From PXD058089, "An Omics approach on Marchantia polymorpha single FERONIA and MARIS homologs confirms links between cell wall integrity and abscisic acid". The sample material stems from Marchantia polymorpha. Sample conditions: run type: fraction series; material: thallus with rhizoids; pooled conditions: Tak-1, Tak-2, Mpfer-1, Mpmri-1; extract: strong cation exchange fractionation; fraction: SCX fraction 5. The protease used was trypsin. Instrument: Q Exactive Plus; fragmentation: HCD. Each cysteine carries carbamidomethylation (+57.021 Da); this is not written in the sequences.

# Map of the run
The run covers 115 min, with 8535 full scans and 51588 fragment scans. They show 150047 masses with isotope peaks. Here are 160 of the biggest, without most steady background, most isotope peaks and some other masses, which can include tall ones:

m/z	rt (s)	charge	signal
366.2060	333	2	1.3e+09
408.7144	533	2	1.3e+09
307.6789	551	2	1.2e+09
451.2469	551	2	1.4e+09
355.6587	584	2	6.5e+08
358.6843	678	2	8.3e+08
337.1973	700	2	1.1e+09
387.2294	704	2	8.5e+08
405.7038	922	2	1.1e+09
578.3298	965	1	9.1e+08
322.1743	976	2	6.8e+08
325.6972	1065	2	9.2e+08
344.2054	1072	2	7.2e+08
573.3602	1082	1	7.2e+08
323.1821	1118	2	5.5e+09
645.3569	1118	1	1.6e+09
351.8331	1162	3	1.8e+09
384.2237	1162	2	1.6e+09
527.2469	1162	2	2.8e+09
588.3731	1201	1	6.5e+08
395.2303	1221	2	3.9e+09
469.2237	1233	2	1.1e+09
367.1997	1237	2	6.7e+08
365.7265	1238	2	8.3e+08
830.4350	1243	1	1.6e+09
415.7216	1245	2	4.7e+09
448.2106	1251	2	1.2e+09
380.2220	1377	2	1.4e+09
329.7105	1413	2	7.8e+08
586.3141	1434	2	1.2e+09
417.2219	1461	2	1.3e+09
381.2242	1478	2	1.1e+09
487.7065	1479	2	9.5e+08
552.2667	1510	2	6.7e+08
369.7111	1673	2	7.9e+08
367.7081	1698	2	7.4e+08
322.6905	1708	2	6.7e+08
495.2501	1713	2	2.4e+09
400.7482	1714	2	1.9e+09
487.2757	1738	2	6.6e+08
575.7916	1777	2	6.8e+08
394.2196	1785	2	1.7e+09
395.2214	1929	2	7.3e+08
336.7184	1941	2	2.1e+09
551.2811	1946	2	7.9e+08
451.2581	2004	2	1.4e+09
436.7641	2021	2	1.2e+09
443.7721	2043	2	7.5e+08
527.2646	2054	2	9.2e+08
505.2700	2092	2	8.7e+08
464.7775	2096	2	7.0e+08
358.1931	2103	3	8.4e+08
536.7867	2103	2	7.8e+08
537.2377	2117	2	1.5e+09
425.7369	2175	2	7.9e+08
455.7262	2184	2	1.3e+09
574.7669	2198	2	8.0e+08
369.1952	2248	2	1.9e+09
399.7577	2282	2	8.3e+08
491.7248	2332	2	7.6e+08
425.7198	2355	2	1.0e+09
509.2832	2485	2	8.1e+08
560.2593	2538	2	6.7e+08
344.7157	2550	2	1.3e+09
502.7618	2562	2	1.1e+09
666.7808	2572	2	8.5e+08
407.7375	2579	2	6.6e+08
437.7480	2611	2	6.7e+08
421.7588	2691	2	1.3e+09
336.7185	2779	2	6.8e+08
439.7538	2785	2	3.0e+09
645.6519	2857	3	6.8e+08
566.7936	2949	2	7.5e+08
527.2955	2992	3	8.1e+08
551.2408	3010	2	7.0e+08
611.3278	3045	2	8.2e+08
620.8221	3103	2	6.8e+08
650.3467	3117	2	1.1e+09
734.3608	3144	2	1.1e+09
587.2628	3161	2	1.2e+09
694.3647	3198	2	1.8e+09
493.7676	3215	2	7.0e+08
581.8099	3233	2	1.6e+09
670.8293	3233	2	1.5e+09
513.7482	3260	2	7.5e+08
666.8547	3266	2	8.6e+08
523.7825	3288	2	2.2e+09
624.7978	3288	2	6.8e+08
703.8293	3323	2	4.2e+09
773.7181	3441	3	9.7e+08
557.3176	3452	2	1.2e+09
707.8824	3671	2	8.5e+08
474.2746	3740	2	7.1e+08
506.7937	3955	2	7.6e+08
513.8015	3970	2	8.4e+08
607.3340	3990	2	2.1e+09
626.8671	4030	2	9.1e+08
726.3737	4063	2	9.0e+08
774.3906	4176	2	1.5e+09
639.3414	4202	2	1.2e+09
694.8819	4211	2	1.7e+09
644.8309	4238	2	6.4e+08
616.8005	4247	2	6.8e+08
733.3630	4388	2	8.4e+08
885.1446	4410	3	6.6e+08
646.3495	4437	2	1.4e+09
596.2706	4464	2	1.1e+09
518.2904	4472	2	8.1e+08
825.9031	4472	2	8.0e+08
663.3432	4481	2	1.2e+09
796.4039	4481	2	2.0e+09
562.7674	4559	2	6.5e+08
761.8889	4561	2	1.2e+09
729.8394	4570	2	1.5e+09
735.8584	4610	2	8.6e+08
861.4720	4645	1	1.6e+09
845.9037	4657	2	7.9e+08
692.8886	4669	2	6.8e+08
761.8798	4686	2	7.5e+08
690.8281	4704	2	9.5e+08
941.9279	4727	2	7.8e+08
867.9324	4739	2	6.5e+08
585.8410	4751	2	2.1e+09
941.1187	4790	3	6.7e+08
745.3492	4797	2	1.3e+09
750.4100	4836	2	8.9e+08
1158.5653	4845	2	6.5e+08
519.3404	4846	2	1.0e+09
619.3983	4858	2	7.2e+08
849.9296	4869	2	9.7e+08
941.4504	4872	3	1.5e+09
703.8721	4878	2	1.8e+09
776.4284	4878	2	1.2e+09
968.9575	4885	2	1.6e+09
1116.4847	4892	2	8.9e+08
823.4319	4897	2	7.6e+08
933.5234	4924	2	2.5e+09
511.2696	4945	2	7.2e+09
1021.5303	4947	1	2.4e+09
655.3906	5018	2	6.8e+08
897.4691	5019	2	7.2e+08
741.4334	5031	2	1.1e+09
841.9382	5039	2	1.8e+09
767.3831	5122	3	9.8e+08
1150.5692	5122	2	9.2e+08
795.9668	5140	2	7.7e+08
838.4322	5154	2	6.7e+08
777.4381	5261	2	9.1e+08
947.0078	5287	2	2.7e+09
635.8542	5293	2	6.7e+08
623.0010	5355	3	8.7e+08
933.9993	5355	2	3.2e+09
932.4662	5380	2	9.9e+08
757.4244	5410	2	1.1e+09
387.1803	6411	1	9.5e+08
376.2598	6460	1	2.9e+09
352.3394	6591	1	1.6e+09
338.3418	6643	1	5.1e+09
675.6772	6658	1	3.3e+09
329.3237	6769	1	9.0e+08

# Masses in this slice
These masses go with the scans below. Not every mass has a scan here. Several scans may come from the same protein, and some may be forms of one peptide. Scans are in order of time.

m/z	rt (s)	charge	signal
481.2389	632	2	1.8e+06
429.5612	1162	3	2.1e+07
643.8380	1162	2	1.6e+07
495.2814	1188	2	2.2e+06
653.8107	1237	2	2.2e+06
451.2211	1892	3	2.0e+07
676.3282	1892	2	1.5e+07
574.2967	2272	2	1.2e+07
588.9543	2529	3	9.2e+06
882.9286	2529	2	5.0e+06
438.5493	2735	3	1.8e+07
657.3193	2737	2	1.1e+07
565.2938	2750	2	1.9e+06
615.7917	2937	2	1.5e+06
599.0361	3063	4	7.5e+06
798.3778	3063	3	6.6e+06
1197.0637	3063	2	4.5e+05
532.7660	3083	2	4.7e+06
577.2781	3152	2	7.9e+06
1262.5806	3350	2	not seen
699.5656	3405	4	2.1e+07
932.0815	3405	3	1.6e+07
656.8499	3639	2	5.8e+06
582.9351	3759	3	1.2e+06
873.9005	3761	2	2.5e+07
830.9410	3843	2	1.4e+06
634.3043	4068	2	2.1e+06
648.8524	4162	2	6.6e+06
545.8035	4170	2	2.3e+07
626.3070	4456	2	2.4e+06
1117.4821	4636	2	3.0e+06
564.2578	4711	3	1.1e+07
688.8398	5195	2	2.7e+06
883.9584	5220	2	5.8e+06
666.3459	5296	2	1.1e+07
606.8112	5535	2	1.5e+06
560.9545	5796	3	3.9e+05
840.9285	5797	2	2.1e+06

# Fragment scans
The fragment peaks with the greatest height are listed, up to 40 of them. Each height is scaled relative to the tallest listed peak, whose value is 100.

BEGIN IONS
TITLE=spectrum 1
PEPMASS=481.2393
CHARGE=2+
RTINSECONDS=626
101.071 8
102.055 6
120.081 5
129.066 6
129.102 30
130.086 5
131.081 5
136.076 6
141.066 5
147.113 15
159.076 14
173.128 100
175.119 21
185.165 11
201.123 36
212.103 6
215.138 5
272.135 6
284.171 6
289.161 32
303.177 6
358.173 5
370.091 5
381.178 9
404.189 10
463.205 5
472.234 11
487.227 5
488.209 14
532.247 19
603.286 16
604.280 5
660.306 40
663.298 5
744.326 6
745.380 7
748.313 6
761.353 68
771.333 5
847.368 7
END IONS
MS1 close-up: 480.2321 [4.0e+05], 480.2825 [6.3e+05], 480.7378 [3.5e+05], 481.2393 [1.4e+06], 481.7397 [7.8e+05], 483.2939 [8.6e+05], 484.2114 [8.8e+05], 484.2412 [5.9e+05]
Sequences that fit:
- SLTGAQDNR (very high)
Source protein: Vacuolar protein 8 (AXG93_2189s1340, A0A176WQV6)
Identified fragments:
101.071 → imm. Q
129.066 → int(GA)
131.081 → int(TG-CO)
141.066 → int(TG-H2O)
159.076 → int(TG)
173.128 → a2
175.119 → y1
201.123 → b2
215.138 → int(LT)
272.135 → y2-NH3
289.161 → y2
358.173 → int(TGAQ)
381.178 → y7 2+
404.189 → y3
472.234 → p-H2O 2+
532.247 → y4
603.286 → y5
660.306 → y6
744.326 → y7-NH3
761.353 → y7

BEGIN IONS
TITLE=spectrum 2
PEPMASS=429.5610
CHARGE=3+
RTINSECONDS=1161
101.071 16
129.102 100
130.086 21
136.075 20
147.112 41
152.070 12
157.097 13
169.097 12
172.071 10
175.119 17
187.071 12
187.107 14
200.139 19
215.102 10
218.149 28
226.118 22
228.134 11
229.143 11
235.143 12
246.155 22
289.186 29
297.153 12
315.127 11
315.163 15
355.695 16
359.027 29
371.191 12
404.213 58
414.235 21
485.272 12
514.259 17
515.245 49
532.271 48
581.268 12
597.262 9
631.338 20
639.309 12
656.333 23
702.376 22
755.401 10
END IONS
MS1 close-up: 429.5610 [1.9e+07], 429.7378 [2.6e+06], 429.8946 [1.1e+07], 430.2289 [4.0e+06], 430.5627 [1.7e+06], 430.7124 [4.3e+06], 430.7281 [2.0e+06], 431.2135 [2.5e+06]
Sequences that fit:
- AKDVAGNVQDAAK (very high)
Source protein: Uncharacterized protein (AXG93_625s1040, A0A176VF04)
Identified fragments:
101.071 → imm. Q
129.102 → y1-H2O
130.086 → y1-NH3
147.112 → y1
172.071 → int(GN)
187.071 → int(DA)
187.107 → int(DV-CO)
200.139 → b2
215.102 → int(DV)
218.149 → y2
228.134 → int(VQ)
289.186 → y3
297.153 → b3-H2O
315.127 → int(QDA)
315.163 → b3
404.213 → y4
414.235 → b4
485.272 → b5
514.259 → y5-H2O
515.245 → y5-NH3
532.271 → y5
631.338 → y6
639.309 → b7-NH3
656.333 → b7
755.401 → b8

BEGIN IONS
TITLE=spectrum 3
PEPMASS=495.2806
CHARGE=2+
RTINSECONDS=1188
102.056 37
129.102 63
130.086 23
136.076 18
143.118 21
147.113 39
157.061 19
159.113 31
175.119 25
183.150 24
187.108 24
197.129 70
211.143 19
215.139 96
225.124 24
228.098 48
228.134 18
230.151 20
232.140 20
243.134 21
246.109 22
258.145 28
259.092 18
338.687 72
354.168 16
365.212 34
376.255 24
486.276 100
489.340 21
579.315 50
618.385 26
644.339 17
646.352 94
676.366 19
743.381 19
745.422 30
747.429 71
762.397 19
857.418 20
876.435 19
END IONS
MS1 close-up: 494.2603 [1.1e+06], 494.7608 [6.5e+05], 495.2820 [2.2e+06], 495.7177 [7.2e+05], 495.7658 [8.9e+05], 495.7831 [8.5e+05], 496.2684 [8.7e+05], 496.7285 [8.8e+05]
Sequences that fit:
- EIEELTKK (very high)
Source protein: Ribosome-recycling factor, chloroplastic (AXG93_1913s1700, A0A176WIM2)
Identified fragments:
102.056 → a1
129.102 → y1-H2O
130.086 → y1-NH3
147.113 → y1
215.139 → a2
225.124 → b2-H2O
243.134 → b2
354.168 → b3-H2O
365.212 → y6-H2O 2+
376.255 → y3
486.276 → p-H2O 2+
489.340 → y4
618.385 → y5
747.429 → y6

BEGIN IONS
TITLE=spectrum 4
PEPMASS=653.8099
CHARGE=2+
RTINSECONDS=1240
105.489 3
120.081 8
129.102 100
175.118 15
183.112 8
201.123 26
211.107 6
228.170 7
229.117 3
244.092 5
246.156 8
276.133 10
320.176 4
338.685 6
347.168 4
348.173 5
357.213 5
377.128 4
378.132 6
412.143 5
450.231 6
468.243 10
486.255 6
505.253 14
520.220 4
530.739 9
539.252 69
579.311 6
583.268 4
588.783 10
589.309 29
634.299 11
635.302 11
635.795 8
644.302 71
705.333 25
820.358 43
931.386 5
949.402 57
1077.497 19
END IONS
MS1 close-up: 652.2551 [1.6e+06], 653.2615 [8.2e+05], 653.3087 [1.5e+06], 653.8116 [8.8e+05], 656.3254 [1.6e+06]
Sequences that fit:
- EVKEDAECVAR as its M+1 isotope (very high)
Source protein: EF-hand domain-containing protein (AXG93_4295s1310, A0A176WDH7)
Identified fragments:
175.118 → y1
201.123 → a2
211.107 → b2-H2O
228.170 → int(VK)
229.117 → b2
246.156 → y2
357.213 → b3
468.243 → b4-H2O
486.255 → b4
505.253 → y4
530.739 → b9 2+
539.252 → y9 2+
583.268 → b5-H2O
588.783 → y10 2+
634.299 → y5
635.302 → y5 M+1
644.302 → p-H2O 2+
705.333 → y6
820.358 → y7
931.386 → y8-H2O
949.402 → y8
1077.497 → y9

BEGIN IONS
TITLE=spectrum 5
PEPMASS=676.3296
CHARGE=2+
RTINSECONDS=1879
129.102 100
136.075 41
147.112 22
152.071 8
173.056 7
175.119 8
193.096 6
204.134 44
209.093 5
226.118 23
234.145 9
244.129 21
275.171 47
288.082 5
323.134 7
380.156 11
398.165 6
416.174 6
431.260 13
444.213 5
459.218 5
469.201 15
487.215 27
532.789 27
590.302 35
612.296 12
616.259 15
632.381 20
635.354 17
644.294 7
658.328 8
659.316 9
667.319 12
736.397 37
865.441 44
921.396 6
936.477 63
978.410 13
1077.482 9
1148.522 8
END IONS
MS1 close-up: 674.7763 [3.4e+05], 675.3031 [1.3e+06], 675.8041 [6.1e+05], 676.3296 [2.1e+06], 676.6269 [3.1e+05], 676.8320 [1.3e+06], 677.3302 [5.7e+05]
Sequences that fit:
- GDDKAETGFGVAGK (very high)
Source protein: Uncharacterized protein (AXG93_625s1040, A0A176VF04)
Identified fragments:
129.102 → y1-H2O
147.112 → y1
173.056 → b2
204.134 → y2
244.129 → int(DK)
275.171 → y3
288.082 → b3
398.165 → b4-H2O
416.174 → b4
431.260 → y5
459.218 → a5
469.201 → b5-H2O
487.215 → b5
532.789 → y11 2+
590.302 → y12 2+
616.259 → b6
635.354 → y7
667.319 → p-H2O 2+
736.397 → y8
865.441 → y9
921.396 → b9
936.477 → y10
978.410 → b10
1077.482 → b11
1148.522 → b12

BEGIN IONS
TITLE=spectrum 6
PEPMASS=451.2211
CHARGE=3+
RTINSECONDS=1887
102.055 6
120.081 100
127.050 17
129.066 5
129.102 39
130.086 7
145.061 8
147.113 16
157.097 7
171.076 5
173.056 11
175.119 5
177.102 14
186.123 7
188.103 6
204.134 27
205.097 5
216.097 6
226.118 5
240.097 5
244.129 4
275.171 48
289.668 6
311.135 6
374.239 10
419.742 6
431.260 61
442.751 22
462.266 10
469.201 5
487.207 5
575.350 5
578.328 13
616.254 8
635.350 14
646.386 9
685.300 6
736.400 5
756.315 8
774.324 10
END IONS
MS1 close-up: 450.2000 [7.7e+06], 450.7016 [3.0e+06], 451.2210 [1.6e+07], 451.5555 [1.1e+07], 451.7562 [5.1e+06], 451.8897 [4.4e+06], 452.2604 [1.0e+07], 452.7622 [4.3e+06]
The same neutral mass as scan 5, in a different charge state and at about the same time. Shared peaks include that scan's b2, b6, y1, y2, y3, y5, y7 and y8.
Sequences that fit:
- GDDKAETGFGVAGK (very high)
Source protein: Uncharacterized protein (AXG93_625s1040, A0A176VF04)
Identified fragments:
102.055 → imm. E
120.081 → imm. F
129.066 → int(AG)
129.102 → y1-H2O
130.086 → y1-NH3
145.061 → a2
147.113 → y1
157.097 → int(GV)
173.056 → b2
177.102 → int(GF-CO)
186.123 → y2-H2O
204.134 → y2
205.097 → int(GF)
244.129 → int(DK)
275.171 → y3
289.668 → y6 2+
374.239 → y4
431.260 → y5
469.201 → b5-H2O
578.328 → y6
616.254 → b6
635.350 → y7
736.400 → y8
756.315 → b8-H2O
774.324 → b8

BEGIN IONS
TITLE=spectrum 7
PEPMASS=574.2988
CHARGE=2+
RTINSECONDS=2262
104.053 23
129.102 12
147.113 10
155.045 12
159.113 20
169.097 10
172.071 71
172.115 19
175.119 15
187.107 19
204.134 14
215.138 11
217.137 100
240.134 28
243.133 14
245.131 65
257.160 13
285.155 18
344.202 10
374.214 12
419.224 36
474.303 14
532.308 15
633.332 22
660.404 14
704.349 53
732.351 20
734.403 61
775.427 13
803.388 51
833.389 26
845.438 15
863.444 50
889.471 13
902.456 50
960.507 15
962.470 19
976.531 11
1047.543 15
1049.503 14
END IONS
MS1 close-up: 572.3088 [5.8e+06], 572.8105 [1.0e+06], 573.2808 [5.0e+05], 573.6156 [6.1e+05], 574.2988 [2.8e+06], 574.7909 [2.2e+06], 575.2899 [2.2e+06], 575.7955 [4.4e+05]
Sequences that fit:
- GNIETTISQGK (very high)
Source protein: dihydropyrimidinase (Mp_5g08630, A0AAF6BGB7)
Identified fragments:
129.102 → y1-H2O
147.113 → y1
155.045 → b2-NH3
172.071 → b2
187.107 → y2-NH3
204.134 → y2
257.160 → a3
285.155 → b3
419.224 → y4
532.308 → y5
734.403 → y7
845.438 → y8-H2O
863.444 → y8
976.531 → y9

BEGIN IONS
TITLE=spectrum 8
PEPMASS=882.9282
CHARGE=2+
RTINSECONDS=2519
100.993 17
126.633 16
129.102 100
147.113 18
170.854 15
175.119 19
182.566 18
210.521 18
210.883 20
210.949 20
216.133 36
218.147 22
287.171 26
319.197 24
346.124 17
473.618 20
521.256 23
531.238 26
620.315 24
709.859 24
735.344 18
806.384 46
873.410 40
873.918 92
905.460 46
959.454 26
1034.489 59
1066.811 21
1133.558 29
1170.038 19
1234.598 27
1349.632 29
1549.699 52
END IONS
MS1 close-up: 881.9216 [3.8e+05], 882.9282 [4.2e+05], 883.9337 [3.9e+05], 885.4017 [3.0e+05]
Sequences that fit:
- SKAEDTVEVADVSDTAK (very high)
Source protein: Ribosome-recycling factor, chloroplastic (AXG93_1913s1700, A0A176WIM2)
Identified fragments:
129.102 → y1-H2O
147.113 → y1
216.133 → b2
218.147 → y2
287.171 → b3
319.197 → y3
346.124 → int(EDT)
521.256 → y5
531.238 → b5
620.315 → y6
735.344 → y7
806.384 → y8
873.918 → p-H2O 2+
905.460 → y9
959.454 → b9
1034.489 → y10
1133.558 → y11
1234.598 → y12
1349.632 → y13
1549.699 → y15

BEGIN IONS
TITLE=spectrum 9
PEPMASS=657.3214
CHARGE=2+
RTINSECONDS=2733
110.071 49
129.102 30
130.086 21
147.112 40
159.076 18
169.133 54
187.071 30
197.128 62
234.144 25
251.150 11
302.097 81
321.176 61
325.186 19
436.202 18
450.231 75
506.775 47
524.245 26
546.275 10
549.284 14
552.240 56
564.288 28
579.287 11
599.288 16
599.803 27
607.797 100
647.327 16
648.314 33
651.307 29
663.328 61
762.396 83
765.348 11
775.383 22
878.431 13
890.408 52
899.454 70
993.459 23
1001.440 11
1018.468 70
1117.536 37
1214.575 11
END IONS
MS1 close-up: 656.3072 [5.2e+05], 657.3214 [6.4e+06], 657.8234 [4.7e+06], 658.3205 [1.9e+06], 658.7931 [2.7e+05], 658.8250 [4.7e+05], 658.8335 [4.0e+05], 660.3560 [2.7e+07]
Sequences that fit:
- DADLHVNLDSSK (very high)
Source protein: Uncharacterized protein (AXG93_625s1040, A0A176VF04)
Identified fragments:
110.071 → imm. H
129.102 → y1-H2O
130.086 → y1-NH3
147.112 → y1
159.076 → a2
187.071 → b2
234.144 → y2
251.150 → int(LH)
302.097 → b3
321.176 → y3
436.202 → y4
450.231 → y8 2+
506.775 → y9 2+
524.245 → a5
549.284 → y5
552.240 → b5
564.288 → y10 2+
599.803 → y11 2+
648.314 → p-H2O 2+
651.307 → b6
663.328 → y6
762.396 → y7
765.348 → b7
878.431 → b8
899.454 → y8
993.459 → b9
Another precursor seems to contribute: VPVQDQTANWR/2 at m/z 657.34, with b2 197.128, y4 546.275, y5 647.327, y6 775.383, y7 890.408, y8 1018.468, y9 1117.536

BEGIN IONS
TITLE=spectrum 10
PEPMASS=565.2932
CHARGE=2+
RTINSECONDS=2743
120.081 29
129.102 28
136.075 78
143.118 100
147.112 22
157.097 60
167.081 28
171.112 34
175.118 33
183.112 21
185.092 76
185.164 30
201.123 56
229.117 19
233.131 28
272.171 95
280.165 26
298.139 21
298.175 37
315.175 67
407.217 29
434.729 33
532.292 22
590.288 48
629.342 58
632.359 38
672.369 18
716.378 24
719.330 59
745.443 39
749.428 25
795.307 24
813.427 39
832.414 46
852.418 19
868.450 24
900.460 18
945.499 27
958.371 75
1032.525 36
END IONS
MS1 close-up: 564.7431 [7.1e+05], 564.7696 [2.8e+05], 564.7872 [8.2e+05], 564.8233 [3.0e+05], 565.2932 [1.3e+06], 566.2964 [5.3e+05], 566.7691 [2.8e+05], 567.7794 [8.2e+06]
Sequences that fit:
- PSLLEGEATGR (high)
Source protein: dihydropyrimidinase (Mp_5g08630, A0AAF6BGB7)
Identified fragments:
157.097 → a2
167.081 → b2-H2O
175.118 → y1
185.092 → b2
280.165 → b3-H2O
298.175 → b3
315.175 → y3-H2O
590.288 → y6
719.330 → y7
832.414 → y8
945.499 → y9
1032.525 → y10

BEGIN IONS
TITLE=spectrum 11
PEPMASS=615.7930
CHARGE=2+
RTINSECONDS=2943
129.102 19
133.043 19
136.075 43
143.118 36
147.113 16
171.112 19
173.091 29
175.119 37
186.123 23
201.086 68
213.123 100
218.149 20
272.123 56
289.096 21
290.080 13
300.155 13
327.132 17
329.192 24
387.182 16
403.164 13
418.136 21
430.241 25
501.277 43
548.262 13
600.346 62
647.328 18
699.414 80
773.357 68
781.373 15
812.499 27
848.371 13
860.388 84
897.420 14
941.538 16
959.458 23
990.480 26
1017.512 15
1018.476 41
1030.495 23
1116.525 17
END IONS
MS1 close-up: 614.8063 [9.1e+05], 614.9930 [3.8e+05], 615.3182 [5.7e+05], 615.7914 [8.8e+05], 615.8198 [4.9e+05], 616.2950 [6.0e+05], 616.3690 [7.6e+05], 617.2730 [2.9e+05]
Sequences that fit:
- AEAVSPGEWER (very high)
Source protein: Uncharacterized protein (AXG93_436s1200, A0A176VBK4)
Identified fragments:
173.091 → a2
175.119 → y1
201.086 → b2
272.123 → b3
300.155 → int(EAV)
387.182 → y6 2+
773.357 → y6
860.388 → y7
959.458 → y8
1030.495 → y9
Another precursor seems to contribute: AGCEIVVATPGR/2 at m/z 615.32, with b3 289.096, y3 329.192, b4 418.136, y4 430.241, y5 501.277, y6 600.346, y7 699.414, y8 812.499, y9 941.538

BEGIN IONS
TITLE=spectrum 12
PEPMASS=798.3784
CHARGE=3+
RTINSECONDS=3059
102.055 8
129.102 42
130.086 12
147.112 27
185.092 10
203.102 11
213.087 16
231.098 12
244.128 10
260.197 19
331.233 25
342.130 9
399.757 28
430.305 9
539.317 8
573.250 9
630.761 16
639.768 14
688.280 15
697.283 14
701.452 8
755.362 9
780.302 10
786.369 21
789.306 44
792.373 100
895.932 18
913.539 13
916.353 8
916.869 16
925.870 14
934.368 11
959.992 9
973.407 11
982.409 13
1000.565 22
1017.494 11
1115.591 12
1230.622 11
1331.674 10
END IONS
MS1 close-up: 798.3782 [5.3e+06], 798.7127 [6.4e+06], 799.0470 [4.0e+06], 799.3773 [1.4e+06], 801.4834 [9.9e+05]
Sequences that fit:
- ETEDKSEDKTDDSDPGTLVALK (very high)
Source protein: Uncharacterized protein (AXG93_625s1040, A0A176VF04)
Identified fragments:
102.055 → a1
129.102 → y1-H2O
130.086 → y1-NH3
147.112 → y1
203.102 → a2
213.087 → b2-H2O
231.098 → b2
244.128 → int(DK)
260.197 → y2
331.233 → y3
342.130 → b3-H2O
399.757 → y8 2+
430.305 → y4
539.317 → int(PGTLVA)
573.250 → b10-H2O 2+
630.761 → b11-H2O 2+
639.768 → b11 2+
688.280 → b12-H2O 2+
697.283 → b12 2+
701.452 → y7
755.362 → y21 3+
789.306 → b14-H2O 2+
792.373 → p-H2O 3+
895.932 → y17 2+
913.539 → y9
916.353 → b8-H2O
916.869 → b17-H2O 2+
925.870 → b17 2+
934.368 → b8
959.992 → y18 2+
973.407 → b18-H2O 2+
982.409 → b18 2+
1000.565 → y10
1017.494 → y19 2+
1115.591 → y11
1230.622 → y12
1331.674 → y13

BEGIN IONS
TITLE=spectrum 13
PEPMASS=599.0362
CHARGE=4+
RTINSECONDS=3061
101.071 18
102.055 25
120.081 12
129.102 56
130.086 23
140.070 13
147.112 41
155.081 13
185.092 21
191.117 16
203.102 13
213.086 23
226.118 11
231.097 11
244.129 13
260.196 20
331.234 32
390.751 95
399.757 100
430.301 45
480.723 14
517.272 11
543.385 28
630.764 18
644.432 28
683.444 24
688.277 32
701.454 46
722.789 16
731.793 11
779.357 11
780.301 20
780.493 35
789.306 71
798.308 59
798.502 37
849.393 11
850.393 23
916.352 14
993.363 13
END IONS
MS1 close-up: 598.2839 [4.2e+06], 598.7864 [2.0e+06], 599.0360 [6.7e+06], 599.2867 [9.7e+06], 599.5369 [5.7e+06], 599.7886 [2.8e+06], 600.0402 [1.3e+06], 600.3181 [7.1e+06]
Same neutral mass as scan 12, at another charge and at about the same time. Recurring here: scan 12's b2, y1, y2, y3, y4, y7 and y8 2+.
Sequences that fit:
- ETEDKSEDKTDDSDPGTLVALK (high)
Source protein: Uncharacterized protein (AXG93_625s1040, A0A176VF04)
Identified fragments:
102.055 → a1
129.102 → y1-H2O
130.086 → y1-NH3
147.112 → y1
155.081 → int(PG)
203.102 → a2
213.086 → b2-H2O
231.097 → b2
244.129 → int(DK)
260.196 → y2
331.234 → y3
390.751 → y8-H2O 2+
399.757 → y8 2+
430.301 → y4
543.385 → y5
630.764 → b11-H2O 2+
644.432 → y6
683.444 → y7-H2O
688.277 → b12-H2O 2+
701.454 → y7
731.793 → b13-H2O 2+
780.493 → y8-H2O
789.306 → b14-H2O 2+
798.308 → b14 2+
798.502 → y8
916.352 → b8-H2O

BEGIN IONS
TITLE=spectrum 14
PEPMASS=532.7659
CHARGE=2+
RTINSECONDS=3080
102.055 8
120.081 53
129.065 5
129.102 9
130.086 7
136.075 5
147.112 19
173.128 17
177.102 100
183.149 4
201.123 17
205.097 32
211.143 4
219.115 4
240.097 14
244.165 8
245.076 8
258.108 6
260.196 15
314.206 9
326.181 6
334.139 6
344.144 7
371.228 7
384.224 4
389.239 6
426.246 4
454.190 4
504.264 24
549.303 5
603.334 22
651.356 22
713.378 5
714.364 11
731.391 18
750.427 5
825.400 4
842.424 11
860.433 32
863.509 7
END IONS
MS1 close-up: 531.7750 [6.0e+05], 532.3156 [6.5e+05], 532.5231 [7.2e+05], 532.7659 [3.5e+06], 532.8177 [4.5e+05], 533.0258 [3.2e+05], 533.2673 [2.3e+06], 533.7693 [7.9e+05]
Sequences that fit:
- GFEQVDEIK (very high)
Source protein: Peroxidase (AXG93_1615s1030, A0A176VUG6)
Identified fragments:
102.055 → imm. E
120.081 → imm. F
129.102 → y1-H2O
130.086 → y1-NH3
147.112 → y1
177.102 → a2
205.097 → b2
240.097 → int(EQ-H2O)
245.076 → int(DE)
258.108 → int(EQ)
260.196 → y2
334.139 → b3
344.144 → int(VDE)
371.228 → y3-H2O
389.239 → y3
504.264 → y4
603.334 → y5
713.378 → y6-H2O
714.364 → y6-NH3
731.391 → y6
842.424 → y7-H2O
860.433 → y7

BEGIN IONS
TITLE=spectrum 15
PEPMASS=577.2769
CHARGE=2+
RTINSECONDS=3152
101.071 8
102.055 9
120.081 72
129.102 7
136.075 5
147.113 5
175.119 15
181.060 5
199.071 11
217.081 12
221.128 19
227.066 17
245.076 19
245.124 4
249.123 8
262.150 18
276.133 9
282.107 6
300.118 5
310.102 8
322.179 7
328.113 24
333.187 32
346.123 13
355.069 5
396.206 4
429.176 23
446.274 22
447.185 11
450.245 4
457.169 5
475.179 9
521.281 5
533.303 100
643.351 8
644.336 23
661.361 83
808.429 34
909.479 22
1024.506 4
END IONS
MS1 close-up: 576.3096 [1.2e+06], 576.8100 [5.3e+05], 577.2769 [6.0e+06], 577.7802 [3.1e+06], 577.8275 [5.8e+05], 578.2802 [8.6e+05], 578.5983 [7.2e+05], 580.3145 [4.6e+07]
Sequences that fit:
- EDTFQSLASR (very high)
Source protein: TIP41-like protein (AXG93_1847s1060, A0A176VI90)
Identified fragments:
101.071 → imm. Q
102.055 → a1
120.081 → imm. F
175.119 → y1
217.081 → a2
221.128 → int(TF-CO)
227.066 → b2-H2O
245.076 → b2
245.124 → y2-NH3
249.123 → int(TF)
262.150 → y2
276.133 → int(FQ)
322.179 → y6-H2O 2+
328.113 → b3-H2O
333.187 → y3
346.123 → b3
396.206 → y7-NH3 2+
446.274 → y4
475.179 → b4-H2O
533.303 → y5
643.351 → y6-H2O
644.336 → y6-NH3
661.361 → y6
808.429 → y7
909.479 → y8
1024.506 → y9

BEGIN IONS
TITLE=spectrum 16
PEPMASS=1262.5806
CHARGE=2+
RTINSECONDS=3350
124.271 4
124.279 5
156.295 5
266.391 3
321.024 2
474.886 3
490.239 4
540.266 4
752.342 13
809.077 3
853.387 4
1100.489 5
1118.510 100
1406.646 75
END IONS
Sequences that fit: no reliable match

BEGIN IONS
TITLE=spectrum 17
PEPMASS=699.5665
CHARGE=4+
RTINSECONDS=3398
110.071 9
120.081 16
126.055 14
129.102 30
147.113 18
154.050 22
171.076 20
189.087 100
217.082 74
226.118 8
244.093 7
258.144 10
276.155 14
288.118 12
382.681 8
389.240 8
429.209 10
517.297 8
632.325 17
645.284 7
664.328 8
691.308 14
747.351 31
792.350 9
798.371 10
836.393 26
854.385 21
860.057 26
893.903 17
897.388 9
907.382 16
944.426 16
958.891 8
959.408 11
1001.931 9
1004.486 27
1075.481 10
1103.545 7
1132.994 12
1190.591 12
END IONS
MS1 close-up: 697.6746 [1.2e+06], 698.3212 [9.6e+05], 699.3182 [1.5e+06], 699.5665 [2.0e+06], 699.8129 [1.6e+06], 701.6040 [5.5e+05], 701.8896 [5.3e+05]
Sequences that fit:
- SEANKDFDTDSQEHSVGSLDDQIEK as its M+1 isotope (very high)
Source protein: Uncharacterized protein (AXG93_625s1040, A0A176VF04)
Identified fragments:
110.071 → imm. H
120.081 → imm. F
129.102 → y1-H2O
147.113 → y1
189.087 → a2
217.082 → b2
244.093 → int(DQ)
258.144 → y2-H2O
276.155 → y2
288.118 → b3
389.240 → y3
429.209 → int(ANKD)
517.297 → y4
632.325 → y5
645.284 → b6
664.328 → y12 2+
747.351 → y6
792.350 → b7
836.393 → y15 2+
860.057 → y23 3+
893.903 → y16 2+
907.382 → b8
944.426 → y17 2+
958.891 → b18-H2O 2+
1004.486 → y9
1075.481 → y19 2+
1103.545 → y10
1132.994 → y20 2+
1190.591 → y11

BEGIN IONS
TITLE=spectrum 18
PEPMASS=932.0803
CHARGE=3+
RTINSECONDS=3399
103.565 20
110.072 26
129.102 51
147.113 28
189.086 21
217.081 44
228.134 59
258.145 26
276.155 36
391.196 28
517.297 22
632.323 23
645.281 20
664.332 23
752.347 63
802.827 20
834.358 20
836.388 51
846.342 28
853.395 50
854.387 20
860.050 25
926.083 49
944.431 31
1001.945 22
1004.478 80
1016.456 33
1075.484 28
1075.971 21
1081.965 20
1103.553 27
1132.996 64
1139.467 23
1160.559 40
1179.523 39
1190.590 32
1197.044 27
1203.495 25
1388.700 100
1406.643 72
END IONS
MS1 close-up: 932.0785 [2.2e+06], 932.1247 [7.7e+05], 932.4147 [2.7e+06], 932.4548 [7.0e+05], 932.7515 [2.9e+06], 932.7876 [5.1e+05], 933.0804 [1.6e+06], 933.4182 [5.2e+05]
Sequences that fit:
- SEANKDFDTDSQEHSVGSLDDQIEK (very high)
Source protein: Uncharacterized protein (AXG93_625s1040, A0A176VF04)
Identified fragments:
110.072 → imm. H
129.102 → y1-H2O
147.113 → y1
189.086 → a2
217.081 → b2
258.145 → y2-H2O
276.155 → y2
391.196 → int(KDF)
517.297 → y4
632.323 → y5
645.281 → b6
664.332 → y12 2+
802.827 → b14 2+
836.388 → y15 2+
846.342 → b15 2+
860.050 → y23 3+
926.083 → p-H2O 3+
944.431 → y17 2+
1001.945 → y18 2+
1004.478 → y9
1075.484 → y19 2+
1081.965 → b20 2+
1103.553 → y10
1132.996 → y20 2+
1139.467 → b21 2+
1190.590 → y11
1197.044 → y21 2+
1203.495 → b22 2+

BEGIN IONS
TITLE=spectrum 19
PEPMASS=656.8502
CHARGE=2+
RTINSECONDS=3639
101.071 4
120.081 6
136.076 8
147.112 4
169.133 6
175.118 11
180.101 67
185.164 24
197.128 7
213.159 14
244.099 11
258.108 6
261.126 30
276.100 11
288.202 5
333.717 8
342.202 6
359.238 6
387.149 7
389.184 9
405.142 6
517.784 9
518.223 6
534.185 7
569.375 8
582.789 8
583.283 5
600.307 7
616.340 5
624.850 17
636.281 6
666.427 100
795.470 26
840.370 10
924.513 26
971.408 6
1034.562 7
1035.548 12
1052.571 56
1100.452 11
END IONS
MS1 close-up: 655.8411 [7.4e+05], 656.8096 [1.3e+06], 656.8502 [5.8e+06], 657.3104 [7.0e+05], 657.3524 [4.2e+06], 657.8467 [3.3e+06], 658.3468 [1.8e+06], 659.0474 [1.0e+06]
Sequences that fit:
- IM(ox)QEEPPLALR (very high)
Source protein: Uncharacterized protein (Mp_1g12980, A0AAF6APK5)
Identified fragments:
101.071 → imm. Q
175.118 → y1
197.128 → b2-CH4SO
258.108 → int(QE)
261.126 → b2
276.100 → int(M(ox)Q)
288.202 → y2
333.717 → y6 2+
359.238 → y3
387.149 → int(QEE)
389.184 → b3
405.142 → int(M(ox)QE)
517.784 → y9-H2O 2+
518.223 → b4
534.185 → int(M(ox)QEE)
569.375 → y5
600.307 → y10 2+
624.850 → p-CH4SO 2+
666.427 → y6
795.470 → y7
924.513 → y8
1034.562 → y9-H2O
1035.548 → y9-NH3
1052.571 → y9

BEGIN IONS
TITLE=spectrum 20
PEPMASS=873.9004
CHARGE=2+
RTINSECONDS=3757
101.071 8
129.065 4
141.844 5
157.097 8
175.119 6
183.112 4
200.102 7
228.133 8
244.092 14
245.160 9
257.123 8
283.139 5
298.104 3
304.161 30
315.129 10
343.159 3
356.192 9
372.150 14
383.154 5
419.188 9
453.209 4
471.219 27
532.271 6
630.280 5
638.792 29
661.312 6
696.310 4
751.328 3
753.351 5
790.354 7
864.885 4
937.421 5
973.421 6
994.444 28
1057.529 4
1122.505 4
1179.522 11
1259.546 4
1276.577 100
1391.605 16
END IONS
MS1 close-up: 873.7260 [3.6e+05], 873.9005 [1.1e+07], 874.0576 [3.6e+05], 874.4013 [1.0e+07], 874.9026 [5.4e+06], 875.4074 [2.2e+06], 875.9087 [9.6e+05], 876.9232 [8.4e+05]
Sequences that fit:
- VGAQDPGQGFEEIDER (very high)
Source protein: Uncharacterized protein (AXG93_625s1040, A0A176VF04)
Identified fragments:
101.071 → imm. Q
129.065 → int(GA)
157.097 → b2
175.119 → y1
200.102 → int(AQ)
228.133 → b3
244.092 → int(QD)
257.123 → int(GAQ)
283.139 → int(PGQ)
304.161 → y2
315.129 → int(AQD)
356.192 → b4
372.150 → int(GAQD)
419.188 → y3
453.209 → b5-H2O
471.219 → b5
532.271 → y4
630.280 → y11-NH3 2+
638.792 → y11 2+
661.312 → y5
696.310 → y12 2+
751.328 → y13-H2O 2+
753.351 → b8
790.354 → y6
864.885 → p-H2O 2+
937.421 → y7
994.444 → y8
1122.505 → y9
1179.522 → y10
1259.546 → y11-NH3
1276.577 → y11
1391.605 → y12

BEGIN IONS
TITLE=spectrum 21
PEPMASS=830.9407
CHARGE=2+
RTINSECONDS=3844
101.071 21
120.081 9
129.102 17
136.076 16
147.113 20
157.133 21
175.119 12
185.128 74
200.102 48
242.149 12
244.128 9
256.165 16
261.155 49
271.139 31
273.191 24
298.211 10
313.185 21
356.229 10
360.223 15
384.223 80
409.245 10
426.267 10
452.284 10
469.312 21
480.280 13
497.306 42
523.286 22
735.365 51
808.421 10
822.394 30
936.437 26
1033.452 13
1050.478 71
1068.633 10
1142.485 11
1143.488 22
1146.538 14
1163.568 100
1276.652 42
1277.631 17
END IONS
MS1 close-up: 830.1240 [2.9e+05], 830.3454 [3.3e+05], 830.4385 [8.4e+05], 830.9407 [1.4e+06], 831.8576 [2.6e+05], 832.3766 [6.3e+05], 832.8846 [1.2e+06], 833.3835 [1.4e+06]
Sequences that fit:
- LAAQIINNSPDYVNK as its M+1 isotope (very high)
Source protein: Uncharacterized protein (AXG93_436s1200, A0A176VBK4)
Identified fragments:
101.071 → imm. Q
129.102 → y1-H2O
136.076 → imm. Y
147.113 → y1
157.133 → a2
185.128 → b2
200.102 → int(AQ)
242.149 → int(QI)
244.128 → y2-NH3
256.165 → b3
261.155 → y2
271.139 → int(AAQ)
313.185 → int(AQI)
356.229 → a4
360.223 → y3
384.223 → b4
426.267 → int(AQII)
469.312 → a5
480.280 → b5-NH3
497.306 → b5
523.286 → y4
735.365 → y6
822.394 → y7
936.437 → y8
1033.452 → y9-NH3
1050.478 → y9
1146.538 → y10-NH3
1163.568 → y10
1276.652 → y11

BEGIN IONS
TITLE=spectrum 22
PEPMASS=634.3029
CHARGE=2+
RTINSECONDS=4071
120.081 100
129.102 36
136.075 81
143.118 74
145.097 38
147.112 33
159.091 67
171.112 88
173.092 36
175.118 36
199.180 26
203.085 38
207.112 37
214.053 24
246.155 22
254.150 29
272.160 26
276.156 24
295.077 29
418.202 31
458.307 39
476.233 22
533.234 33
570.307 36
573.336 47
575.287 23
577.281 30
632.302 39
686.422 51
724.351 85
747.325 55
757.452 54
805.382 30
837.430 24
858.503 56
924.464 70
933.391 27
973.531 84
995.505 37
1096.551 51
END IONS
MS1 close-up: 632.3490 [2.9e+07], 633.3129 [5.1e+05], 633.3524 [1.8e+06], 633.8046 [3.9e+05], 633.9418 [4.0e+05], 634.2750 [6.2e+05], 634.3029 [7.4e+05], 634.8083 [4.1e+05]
Sequences that fit:
- M(ox)M(ox)DTALDVLAR (very high)
Source protein: Ribosome-recycling factor, chloroplastic (AXG93_1913s1700, A0A176WIM2)
Identified fragments:
175.118 → y1
246.155 → y2
295.077 → b2
458.307 → y4
573.336 → y5
686.422 → y6
757.452 → y7
858.503 → y8
973.531 → y9

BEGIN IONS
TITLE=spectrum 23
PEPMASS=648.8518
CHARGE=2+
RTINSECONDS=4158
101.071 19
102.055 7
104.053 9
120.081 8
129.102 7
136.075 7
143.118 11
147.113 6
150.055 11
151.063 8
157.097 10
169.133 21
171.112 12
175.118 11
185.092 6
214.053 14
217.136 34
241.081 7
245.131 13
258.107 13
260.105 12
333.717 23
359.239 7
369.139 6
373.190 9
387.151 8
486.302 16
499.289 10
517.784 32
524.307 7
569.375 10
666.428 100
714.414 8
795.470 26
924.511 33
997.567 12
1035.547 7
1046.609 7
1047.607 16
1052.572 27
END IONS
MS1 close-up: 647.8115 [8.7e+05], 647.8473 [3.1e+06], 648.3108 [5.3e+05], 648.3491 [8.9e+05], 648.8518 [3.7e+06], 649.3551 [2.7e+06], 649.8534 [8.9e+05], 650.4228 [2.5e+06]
Compared with scan 19, the neutral mass is about 16.00 Da lighter. The peaks in common include that scan's y1, y3, y5, y6, y6 2+, y7, y8 and y9. Shifted by that mass: scan 19's b2 to 245.131, b3 to 373.190.
Sequences that fit:
- IMQEEPPLALR (very high)
Source protein: Uncharacterized protein (Mp_1g12980, A0AAF6APK5)
Identified fragments:
101.071 → imm. Q
102.055 → imm. E
104.053 → imm. M
175.118 → y1
217.136 → a2
245.131 → b2
258.107 → int(QE)
260.105 → int(MQ)
333.717 → y6 2+
359.239 → y3
369.139 → int(QEE-H2O)
373.190 → b3
387.151 → int(QEE)
517.784 → y9-H2O 2+
569.375 → y5
666.428 → y6
795.470 → y7
924.511 → y8
1035.547 → y9-NH3
1052.572 → y9

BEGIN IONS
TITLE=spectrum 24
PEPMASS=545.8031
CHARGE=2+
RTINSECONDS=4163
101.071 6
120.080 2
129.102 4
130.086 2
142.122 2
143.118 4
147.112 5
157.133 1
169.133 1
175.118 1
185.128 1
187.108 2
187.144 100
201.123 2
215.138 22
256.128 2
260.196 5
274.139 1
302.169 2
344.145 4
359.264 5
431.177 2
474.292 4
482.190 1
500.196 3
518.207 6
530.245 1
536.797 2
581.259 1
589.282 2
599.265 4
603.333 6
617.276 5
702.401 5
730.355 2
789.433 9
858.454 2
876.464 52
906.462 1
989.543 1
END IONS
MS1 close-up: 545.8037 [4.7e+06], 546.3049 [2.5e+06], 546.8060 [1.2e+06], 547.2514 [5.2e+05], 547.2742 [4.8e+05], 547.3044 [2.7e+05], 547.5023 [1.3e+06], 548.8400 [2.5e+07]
Sequences that fit:
- TLSSVEDVLK (very high)
Source protein: EF-hand domain-containing protein (AXG93_4295s1310, A0A176WDH7)
Identified fragments:
129.102 → y1-H2O
130.086 → y1-NH3
147.112 → y1
187.108 → int(SV)
187.144 → a2
201.123 → int(LS)
215.138 → b2
256.128 → int(SSV-H2O)
260.196 → y2
274.139 → int(SSV)
302.169 → b3
344.145 → int(VED)
359.264 → y3
431.177 → int(SVED)
474.292 → y4
536.797 → p-H2O 2+
603.333 → y5
702.401 → y6
789.433 → y7
858.454 → y8-H2O
876.464 → y8
989.543 → y9

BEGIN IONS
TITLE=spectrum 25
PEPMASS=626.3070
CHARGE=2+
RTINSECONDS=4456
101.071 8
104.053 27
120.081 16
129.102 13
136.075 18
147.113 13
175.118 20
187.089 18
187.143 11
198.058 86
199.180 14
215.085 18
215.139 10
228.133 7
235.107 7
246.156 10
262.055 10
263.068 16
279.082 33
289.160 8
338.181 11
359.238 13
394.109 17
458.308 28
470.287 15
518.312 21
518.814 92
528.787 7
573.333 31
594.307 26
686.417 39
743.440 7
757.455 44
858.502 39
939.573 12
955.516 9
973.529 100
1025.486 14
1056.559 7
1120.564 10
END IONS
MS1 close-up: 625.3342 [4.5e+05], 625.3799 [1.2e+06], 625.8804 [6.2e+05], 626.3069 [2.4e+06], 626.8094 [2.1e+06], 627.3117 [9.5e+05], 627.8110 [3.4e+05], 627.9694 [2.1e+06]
Relative to scan 22, the neutral mass is about 15.99 Da lighter. Recurring here: that scan's y1, y2, y4, y5, y6, y7, y8 and y9. Shifted by that mass: scan 22's b2 to 279.082.
Sequences that fit:
- MM(ox)DTALDVLAR (high)
Source protein: Ribosome-recycling factor, chloroplastic (AXG93_1913s1700, A0A176WIM2)
Identified fragments:
104.053 → imm. M
175.118 → y1
215.085 → b2-CH4SO
246.156 → y2
263.068 → int(M(ox)D)
279.082 → b2
359.238 → y3
394.109 → b3
458.308 → y4
573.333 → y5
594.307 → p-CH4SO 2+
686.417 → y6
757.455 → y7
858.502 → y8
955.516 → y9-H2O
973.529 → y9
1056.559 → y10-CH4SO
1120.564 → y10

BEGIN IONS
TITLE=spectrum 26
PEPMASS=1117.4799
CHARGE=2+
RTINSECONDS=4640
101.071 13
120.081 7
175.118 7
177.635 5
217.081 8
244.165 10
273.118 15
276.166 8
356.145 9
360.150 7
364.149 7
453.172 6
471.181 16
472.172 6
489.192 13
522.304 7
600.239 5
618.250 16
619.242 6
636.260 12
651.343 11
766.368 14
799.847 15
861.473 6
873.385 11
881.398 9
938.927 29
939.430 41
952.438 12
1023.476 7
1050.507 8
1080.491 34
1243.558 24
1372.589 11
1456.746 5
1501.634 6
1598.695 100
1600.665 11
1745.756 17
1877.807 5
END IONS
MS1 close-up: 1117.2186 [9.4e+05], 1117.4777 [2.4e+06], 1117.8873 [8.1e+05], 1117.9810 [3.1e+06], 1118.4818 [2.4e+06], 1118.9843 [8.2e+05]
Sequences that fit:
- SGQSEFPEEYGAADDEFVTR (very high)
Source protein: Uncharacterized protein (AXG93_625s1040, A0A176VF04)
Identified fragments:
101.071 → imm. Q
120.081 → imm. F
175.118 → y1
217.081 → int(SE)
273.118 → b3
276.166 → y2
356.145 → int(PEE)
360.150 → b4
364.149 → int(SEF)
471.181 → b5-H2O
472.172 → b5-NH3
489.192 → b5
522.304 → y4
618.250 → b6-H2O
619.242 → b6-NH3
636.260 → b6
651.343 → y5
766.368 → y6
799.847 → y14 2+
873.385 → y15 2+
881.398 → y7
952.438 → y8
1023.476 → y9
1080.491 → y10
1243.558 → y11
1372.589 → y12
1501.634 → y13
1598.695 → y14
1745.756 → y15

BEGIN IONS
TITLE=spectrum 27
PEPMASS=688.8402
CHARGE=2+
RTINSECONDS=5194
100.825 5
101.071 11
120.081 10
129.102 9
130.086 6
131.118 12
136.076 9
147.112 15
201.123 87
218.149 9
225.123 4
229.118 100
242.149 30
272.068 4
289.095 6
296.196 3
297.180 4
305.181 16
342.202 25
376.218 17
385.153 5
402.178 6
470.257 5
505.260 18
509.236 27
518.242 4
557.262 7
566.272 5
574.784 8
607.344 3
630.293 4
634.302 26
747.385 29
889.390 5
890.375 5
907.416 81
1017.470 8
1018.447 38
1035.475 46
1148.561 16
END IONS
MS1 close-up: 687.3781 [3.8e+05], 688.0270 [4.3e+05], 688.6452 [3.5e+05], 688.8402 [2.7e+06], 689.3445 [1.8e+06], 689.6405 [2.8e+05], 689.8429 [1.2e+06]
Sequences that fit:
- DLLQCLEEASAK (very high)
Source protein: Inositol-1-monophosphatase (Mp_3g22450, A0AAF6B3L8)
Identified fragments:
101.071 → imm. Q
129.102 → y1-H2O
130.086 → y1-NH3
147.112 → y1
201.123 → a2
218.149 → y2
229.118 → b2
242.149 → int(LQ)
289.095 → int(QC)
305.181 → y3
342.202 → b3
376.218 → y4
402.178 → int(LQC)
470.257 → b4
505.260 → y5
509.236 → y9-H2O 2+
518.242 → y9 2+
566.272 → y10-NH3 2+
574.784 → y10 2+
630.293 → b5
634.302 → y6
747.385 → y7
907.416 → y8
1017.470 → y9-H2O
1018.447 → y9-NH3
1035.475 → y9
1148.561 → y10

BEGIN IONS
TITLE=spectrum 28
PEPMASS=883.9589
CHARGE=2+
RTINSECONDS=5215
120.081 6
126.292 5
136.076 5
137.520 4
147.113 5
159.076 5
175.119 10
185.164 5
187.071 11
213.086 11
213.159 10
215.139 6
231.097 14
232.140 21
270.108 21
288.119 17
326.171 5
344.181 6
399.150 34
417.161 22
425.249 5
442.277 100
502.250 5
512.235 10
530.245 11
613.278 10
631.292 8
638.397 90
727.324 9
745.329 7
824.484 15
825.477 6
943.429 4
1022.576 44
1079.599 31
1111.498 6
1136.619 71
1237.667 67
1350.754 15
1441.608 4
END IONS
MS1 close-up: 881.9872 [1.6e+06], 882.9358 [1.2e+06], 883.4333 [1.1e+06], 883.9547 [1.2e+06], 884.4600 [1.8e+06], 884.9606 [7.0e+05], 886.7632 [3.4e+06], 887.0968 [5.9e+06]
Sequences that fit:
- DATELTGGPTWPVPLGR (very high)
Source protein: Peroxidase (AXG93_1615s1030, A0A176VUG6)
Identified fragments:
159.076 → a2
175.119 → y1
187.071 → b2
213.086 → int(TE-H2O)
215.139 → int(LT)
231.097 → int(TE)
232.140 → y2
270.108 → b3-H2O
288.119 → b3
326.171 → int(TEL-H2O)
344.181 → int(TEL)
399.150 → b4-H2O
417.161 → b4
425.249 → y4-NH3
442.277 → y4
502.250 → a5
512.235 → b5-H2O
530.245 → b5
613.278 → b6-H2O
631.292 → b6
638.397 → y6
727.324 → b8-H2O
745.329 → b8
824.484 → y7
943.429 → b10
1022.576 → y9
1079.599 → y10
1111.498 → b11-H2O
1136.619 → y11
1237.667 → y12
1350.754 → y13

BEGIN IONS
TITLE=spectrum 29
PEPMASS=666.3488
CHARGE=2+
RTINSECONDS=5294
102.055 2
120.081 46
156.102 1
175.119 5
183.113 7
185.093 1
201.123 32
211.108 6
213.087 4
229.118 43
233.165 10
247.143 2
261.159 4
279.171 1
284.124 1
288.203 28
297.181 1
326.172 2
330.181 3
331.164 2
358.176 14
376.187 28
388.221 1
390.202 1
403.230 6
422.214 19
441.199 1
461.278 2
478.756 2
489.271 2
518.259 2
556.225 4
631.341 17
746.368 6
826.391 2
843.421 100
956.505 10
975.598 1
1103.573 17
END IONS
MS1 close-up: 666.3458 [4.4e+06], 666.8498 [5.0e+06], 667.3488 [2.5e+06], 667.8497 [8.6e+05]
Sequences that fit:
- EVFLPDLDDLR (very high)
Source protein: EF-hand domain-containing protein (AXG93_4295s1310, A0A176WDH7)
Identified fragments:
102.055 → a1
120.081 → imm. F
175.119 → y1
185.093 → int(PD-CO)
201.123 → a2
211.108 → b2-H2O
213.087 → int(PD)
229.118 → b2
233.165 → int(FL-CO)
247.143 → int(VF)
261.159 → int(FL)
288.203 → y2
326.172 → int(LPD)
358.176 → b3-H2O
376.187 → b3
403.230 → y3
422.214 → y7 2+
441.199 → int(PDLD)
461.278 → a4
478.756 → y8 2+
489.271 → b4
518.259 → y4
556.225 → int(PDLDD)
631.341 → y5
746.368 → y6
826.391 → y7-NH3
843.421 → y7
956.505 → y8
1103.573 → y9

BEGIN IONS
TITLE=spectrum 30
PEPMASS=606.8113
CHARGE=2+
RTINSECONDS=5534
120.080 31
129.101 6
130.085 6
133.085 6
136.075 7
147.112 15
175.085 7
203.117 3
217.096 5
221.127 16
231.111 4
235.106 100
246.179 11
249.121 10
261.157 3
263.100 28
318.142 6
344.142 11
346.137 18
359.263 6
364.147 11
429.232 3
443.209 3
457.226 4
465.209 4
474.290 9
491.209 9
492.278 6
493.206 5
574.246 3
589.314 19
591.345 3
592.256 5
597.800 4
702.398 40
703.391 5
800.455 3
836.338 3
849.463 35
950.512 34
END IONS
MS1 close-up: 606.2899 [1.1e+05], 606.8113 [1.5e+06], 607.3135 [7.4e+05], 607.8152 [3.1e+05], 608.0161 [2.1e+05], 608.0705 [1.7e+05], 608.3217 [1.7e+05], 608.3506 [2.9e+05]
Sequences that fit:
- DFTFIDDIVK (very high)
Source protein: UDP-glucuronate 4-epimerase (AXG93_2964s1240, A0A176VJW3)
Identified fragments:
120.080 → imm. F
129.101 → y1-H2O
130.085 → y1-NH3
147.112 → y1
221.127 → int(FT-CO)
231.111 → int(FT-H2O)
235.106 → a2
246.179 → y2
249.121 → int(FT)
261.157 → int(FI)
263.100 → b2
344.142 → int(IDD)
346.137 → b3-H2O
359.263 → y3
364.147 → b3
443.209 → int(DDIV)
457.226 → int(IDDI)
474.290 → y4
491.209 → int(FIDD)
493.206 → b4-H2O
589.314 → y5
597.800 → p-H2O 2+
702.398 → y6
836.338 → b7-H2O
849.463 → y7
950.512 → y8

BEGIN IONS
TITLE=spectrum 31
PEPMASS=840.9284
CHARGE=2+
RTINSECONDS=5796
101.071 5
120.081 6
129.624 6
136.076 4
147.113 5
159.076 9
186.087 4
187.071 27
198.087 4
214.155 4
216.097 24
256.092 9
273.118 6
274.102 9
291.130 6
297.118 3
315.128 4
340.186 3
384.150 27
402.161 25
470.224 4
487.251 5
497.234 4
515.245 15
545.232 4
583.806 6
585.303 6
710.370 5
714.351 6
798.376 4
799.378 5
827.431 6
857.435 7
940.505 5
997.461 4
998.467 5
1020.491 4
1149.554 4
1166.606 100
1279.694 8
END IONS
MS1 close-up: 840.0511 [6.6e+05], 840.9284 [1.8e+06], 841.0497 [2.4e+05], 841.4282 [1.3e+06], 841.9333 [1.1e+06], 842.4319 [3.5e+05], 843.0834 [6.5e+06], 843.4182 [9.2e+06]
Sequences that fit:
- DASQIPELLEQFYK (very high)
Source protein: ZZ-type domain-containing protein (AXG93_4683s1100, A0A176VBE9)
Identified fragments:
101.071 → imm. Q
120.081 → imm. F
136.076 → imm. Y
147.113 → y1
159.076 → a2
187.071 → b2
198.087 → int(SQ-H2O)
216.097 → int(SQ)
256.092 → b3-H2O
274.102 → b3
340.186 → int(IPE)
384.150 → b4-H2O
402.161 → b4
487.251 → a5
497.234 → b5-H2O
515.245 → b5
583.806 → y9 2+
585.303 → y4
710.370 → int(PELLEQ)
714.351 → y5
827.431 → y6
940.505 → y7
1166.606 → y9
1279.694 → y10

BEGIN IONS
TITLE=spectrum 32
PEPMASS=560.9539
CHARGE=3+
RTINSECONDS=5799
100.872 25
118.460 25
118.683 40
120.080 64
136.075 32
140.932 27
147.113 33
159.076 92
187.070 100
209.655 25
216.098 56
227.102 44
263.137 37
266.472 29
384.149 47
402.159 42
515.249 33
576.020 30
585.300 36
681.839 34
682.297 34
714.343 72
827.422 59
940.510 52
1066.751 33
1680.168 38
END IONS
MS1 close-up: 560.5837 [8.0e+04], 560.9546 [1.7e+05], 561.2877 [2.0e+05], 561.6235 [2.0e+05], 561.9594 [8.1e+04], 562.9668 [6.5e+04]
The same neutral mass as scan 31, in a different charge state and at about the same time. Recurring here: that scan's b2, b4, b5, y1, y4, y5, y6 and y7.
Sequences that fit:
- DASQIPELLEQFYK (very high)
Source protein: ZZ-type domain-containing protein (AXG93_4683s1100, A0A176VBE9)
Identified fragments:
120.080 → imm. F
136.075 → imm. Y
147.113 → y1
159.076 → a2
187.070 → b2
216.098 → int(SQ)
227.102 → int(PE)
384.149 → b4-H2O
402.159 → b4
515.249 → b5
585.300 → y4
714.343 → y5
827.422 → y6
940.510 → y7

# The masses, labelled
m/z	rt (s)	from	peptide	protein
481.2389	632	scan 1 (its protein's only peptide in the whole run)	SLTGAQDNR	Vacuolar protein 8 (A0A176WQV6) (rests on one peptide)
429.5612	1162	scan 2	AKDVAGNVQDAAK	Uncharacterized protein (A0A176VF04)
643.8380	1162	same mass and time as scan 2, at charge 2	AKDVAGNVQDAAK	Uncharacterized protein (A0A176VF04)
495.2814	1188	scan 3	EIEELTKK	Ribosome-recycling factor, chloroplastic (A0A176WIM2)
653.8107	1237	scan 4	EVKEDAECVAR as its M+1 isotope	EF-hand domain-containing protein (A0A176WDH7)
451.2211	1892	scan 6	GDDKAETGFGVAGK	Uncharacterized protein (A0A176VF04)
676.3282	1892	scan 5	GDDKAETGFGVAGK	Uncharacterized protein (A0A176VF04)
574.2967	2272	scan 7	GNIETTISQGK	dihydropyrimidinase (A0AAF6BGB7)
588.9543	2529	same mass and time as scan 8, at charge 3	SKAEDTVEVADVSDTAK	Ribosome-recycling factor, chloroplastic (A0A176WIM2)
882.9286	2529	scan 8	SKAEDTVEVADVSDTAK	Ribosome-recycling factor, chloroplastic (A0A176WIM2)
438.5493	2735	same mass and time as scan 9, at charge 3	DADLHVNLDSSK	Uncharacterized protein (A0A176VF04)
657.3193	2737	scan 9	DADLHVNLDSSK	Uncharacterized protein (A0A176VF04)
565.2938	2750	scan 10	PSLLEGEATGR	dihydropyrimidinase (A0AAF6BGB7)
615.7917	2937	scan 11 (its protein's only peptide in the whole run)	AEAVSPGEWER	Uncharacterized protein (A0A176VBK4) (rests on one peptide)
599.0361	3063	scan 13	ETEDKSEDKTDDSDPGTLVALK	Uncharacterized protein (A0A176VF04)
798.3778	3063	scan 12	ETEDKSEDKTDDSDPGTLVALK	Uncharacterized protein (A0A176VF04)
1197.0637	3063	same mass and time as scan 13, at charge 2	ETEDKSEDKTDDSDPGTLVALK	Uncharacterized protein (A0A176VF04)
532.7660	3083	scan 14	GFEQVDEIK	Peroxidase (A0A176VUG6)
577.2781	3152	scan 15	EDTFQSLASR	TIP41-like protein (A0A176VI90)
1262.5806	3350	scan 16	no label	-
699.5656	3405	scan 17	SEANKDFDTDSQEHSVGSLDDQIEK as its M+1 isotope	Uncharacterized protein (A0A176VF04)
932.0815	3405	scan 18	SEANKDFDTDSQEHSVGSLDDQIEK	Uncharacterized protein (A0A176VF04)
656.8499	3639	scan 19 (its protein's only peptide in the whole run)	IM(ox)QEEPPLALR	Uncharacterized protein (A0AAF6APK5) (rests on one peptide)
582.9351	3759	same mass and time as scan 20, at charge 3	VGAQDPGQGFEEIDER	Uncharacterized protein (A0A176VF04)
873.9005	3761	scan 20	VGAQDPGQGFEEIDER	Uncharacterized protein (A0A176VF04)
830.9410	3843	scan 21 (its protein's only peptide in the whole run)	LAAQIINNSPDYVNK as its M+1 isotope	Uncharacterized protein (A0A176VBK4) (rests on one peptide)
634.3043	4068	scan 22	M(ox)M(ox)DTALDVLAR	Ribosome-recycling factor, chloroplastic (A0A176WIM2)
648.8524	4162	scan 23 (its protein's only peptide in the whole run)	IMQEEPPLALR	Uncharacterized protein (A0AAF6APK5) (rests on one peptide)
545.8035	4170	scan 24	TLSSVEDVLK	EF-hand domain-containing protein (A0A176WDH7)
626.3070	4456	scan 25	MM(ox)DTALDVLAR	Ribosome-recycling factor, chloroplastic (A0A176WIM2)
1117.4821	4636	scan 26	SGQSEFPEEYGAADDEFVTR	Uncharacterized protein (A0A176VF04)
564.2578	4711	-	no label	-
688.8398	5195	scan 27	DLLQCLEEASAK	Inositol-1-monophosphatase (A0AAF6B3L8)
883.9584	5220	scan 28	DATELTGGPTWPVPLGR	Peroxidase (A0A176VUG6)
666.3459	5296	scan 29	EVFLPDLDDLR	EF-hand domain-containing protein (A0A176WDH7)
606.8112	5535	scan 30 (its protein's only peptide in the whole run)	DFTFIDDIVK	UDP-glucuronate 4-epimerase (A0A176VJW3) (rests on one peptide)
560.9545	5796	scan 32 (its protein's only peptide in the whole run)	DASQIPELLEQFYK	ZZ-type domain-containing protein (A0A176VBE9) (rests on one peptide)
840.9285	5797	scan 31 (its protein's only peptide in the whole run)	DASQIPELLEQFYK	ZZ-type domain-containing protein (A0A176VBE9) (rests on one peptide)

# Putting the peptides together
- Scans 2, 5, 6, 9, 12, 13, 17, 18, 20 and 26: 7 peptides of Uncharacterized protein (AXG93_625s1040, A0A176VF04). These scans cover residues 36-51, 132-144, 393-417, 444-489 and 494-515 of its 521 residues.
- Scans 3, 8, 22 and 25: 3 peptides of Ribosome-recycling factor, chloroplastic (AXG93_1913s1700, A0A176WIM2). These scans cover residues 107-123, 129-139 and 272-279 of its 297 residues.
- Scans 4, 24 and 29: 3 peptides of EF-hand domain-containing protein (AXG93_4295s1310, A0A176WDH7). These scans cover residues 110-119, 333-343 and 533-543 of its 835 residues.
- Scans 7 and 10: 2 peptides of dihydropyrimidinase (Mp_5g08630, A0AAF6BGB7). These scans cover residues 276-286 and 488-498 of its 548 residues.
- Scans 11 and 21: 2 peptides of Uncharacterized protein (AXG93_436s1200, A0A176VBK4). These scans cover residues 434-444 and 681-695 of its 1064 residues.
- Scans 14 and 28: 2 peptides of Peroxidase (AXG93_1615s1030, A0A176VUG6). These scans cover residues 101-109 and 132-148 of its 335 residues.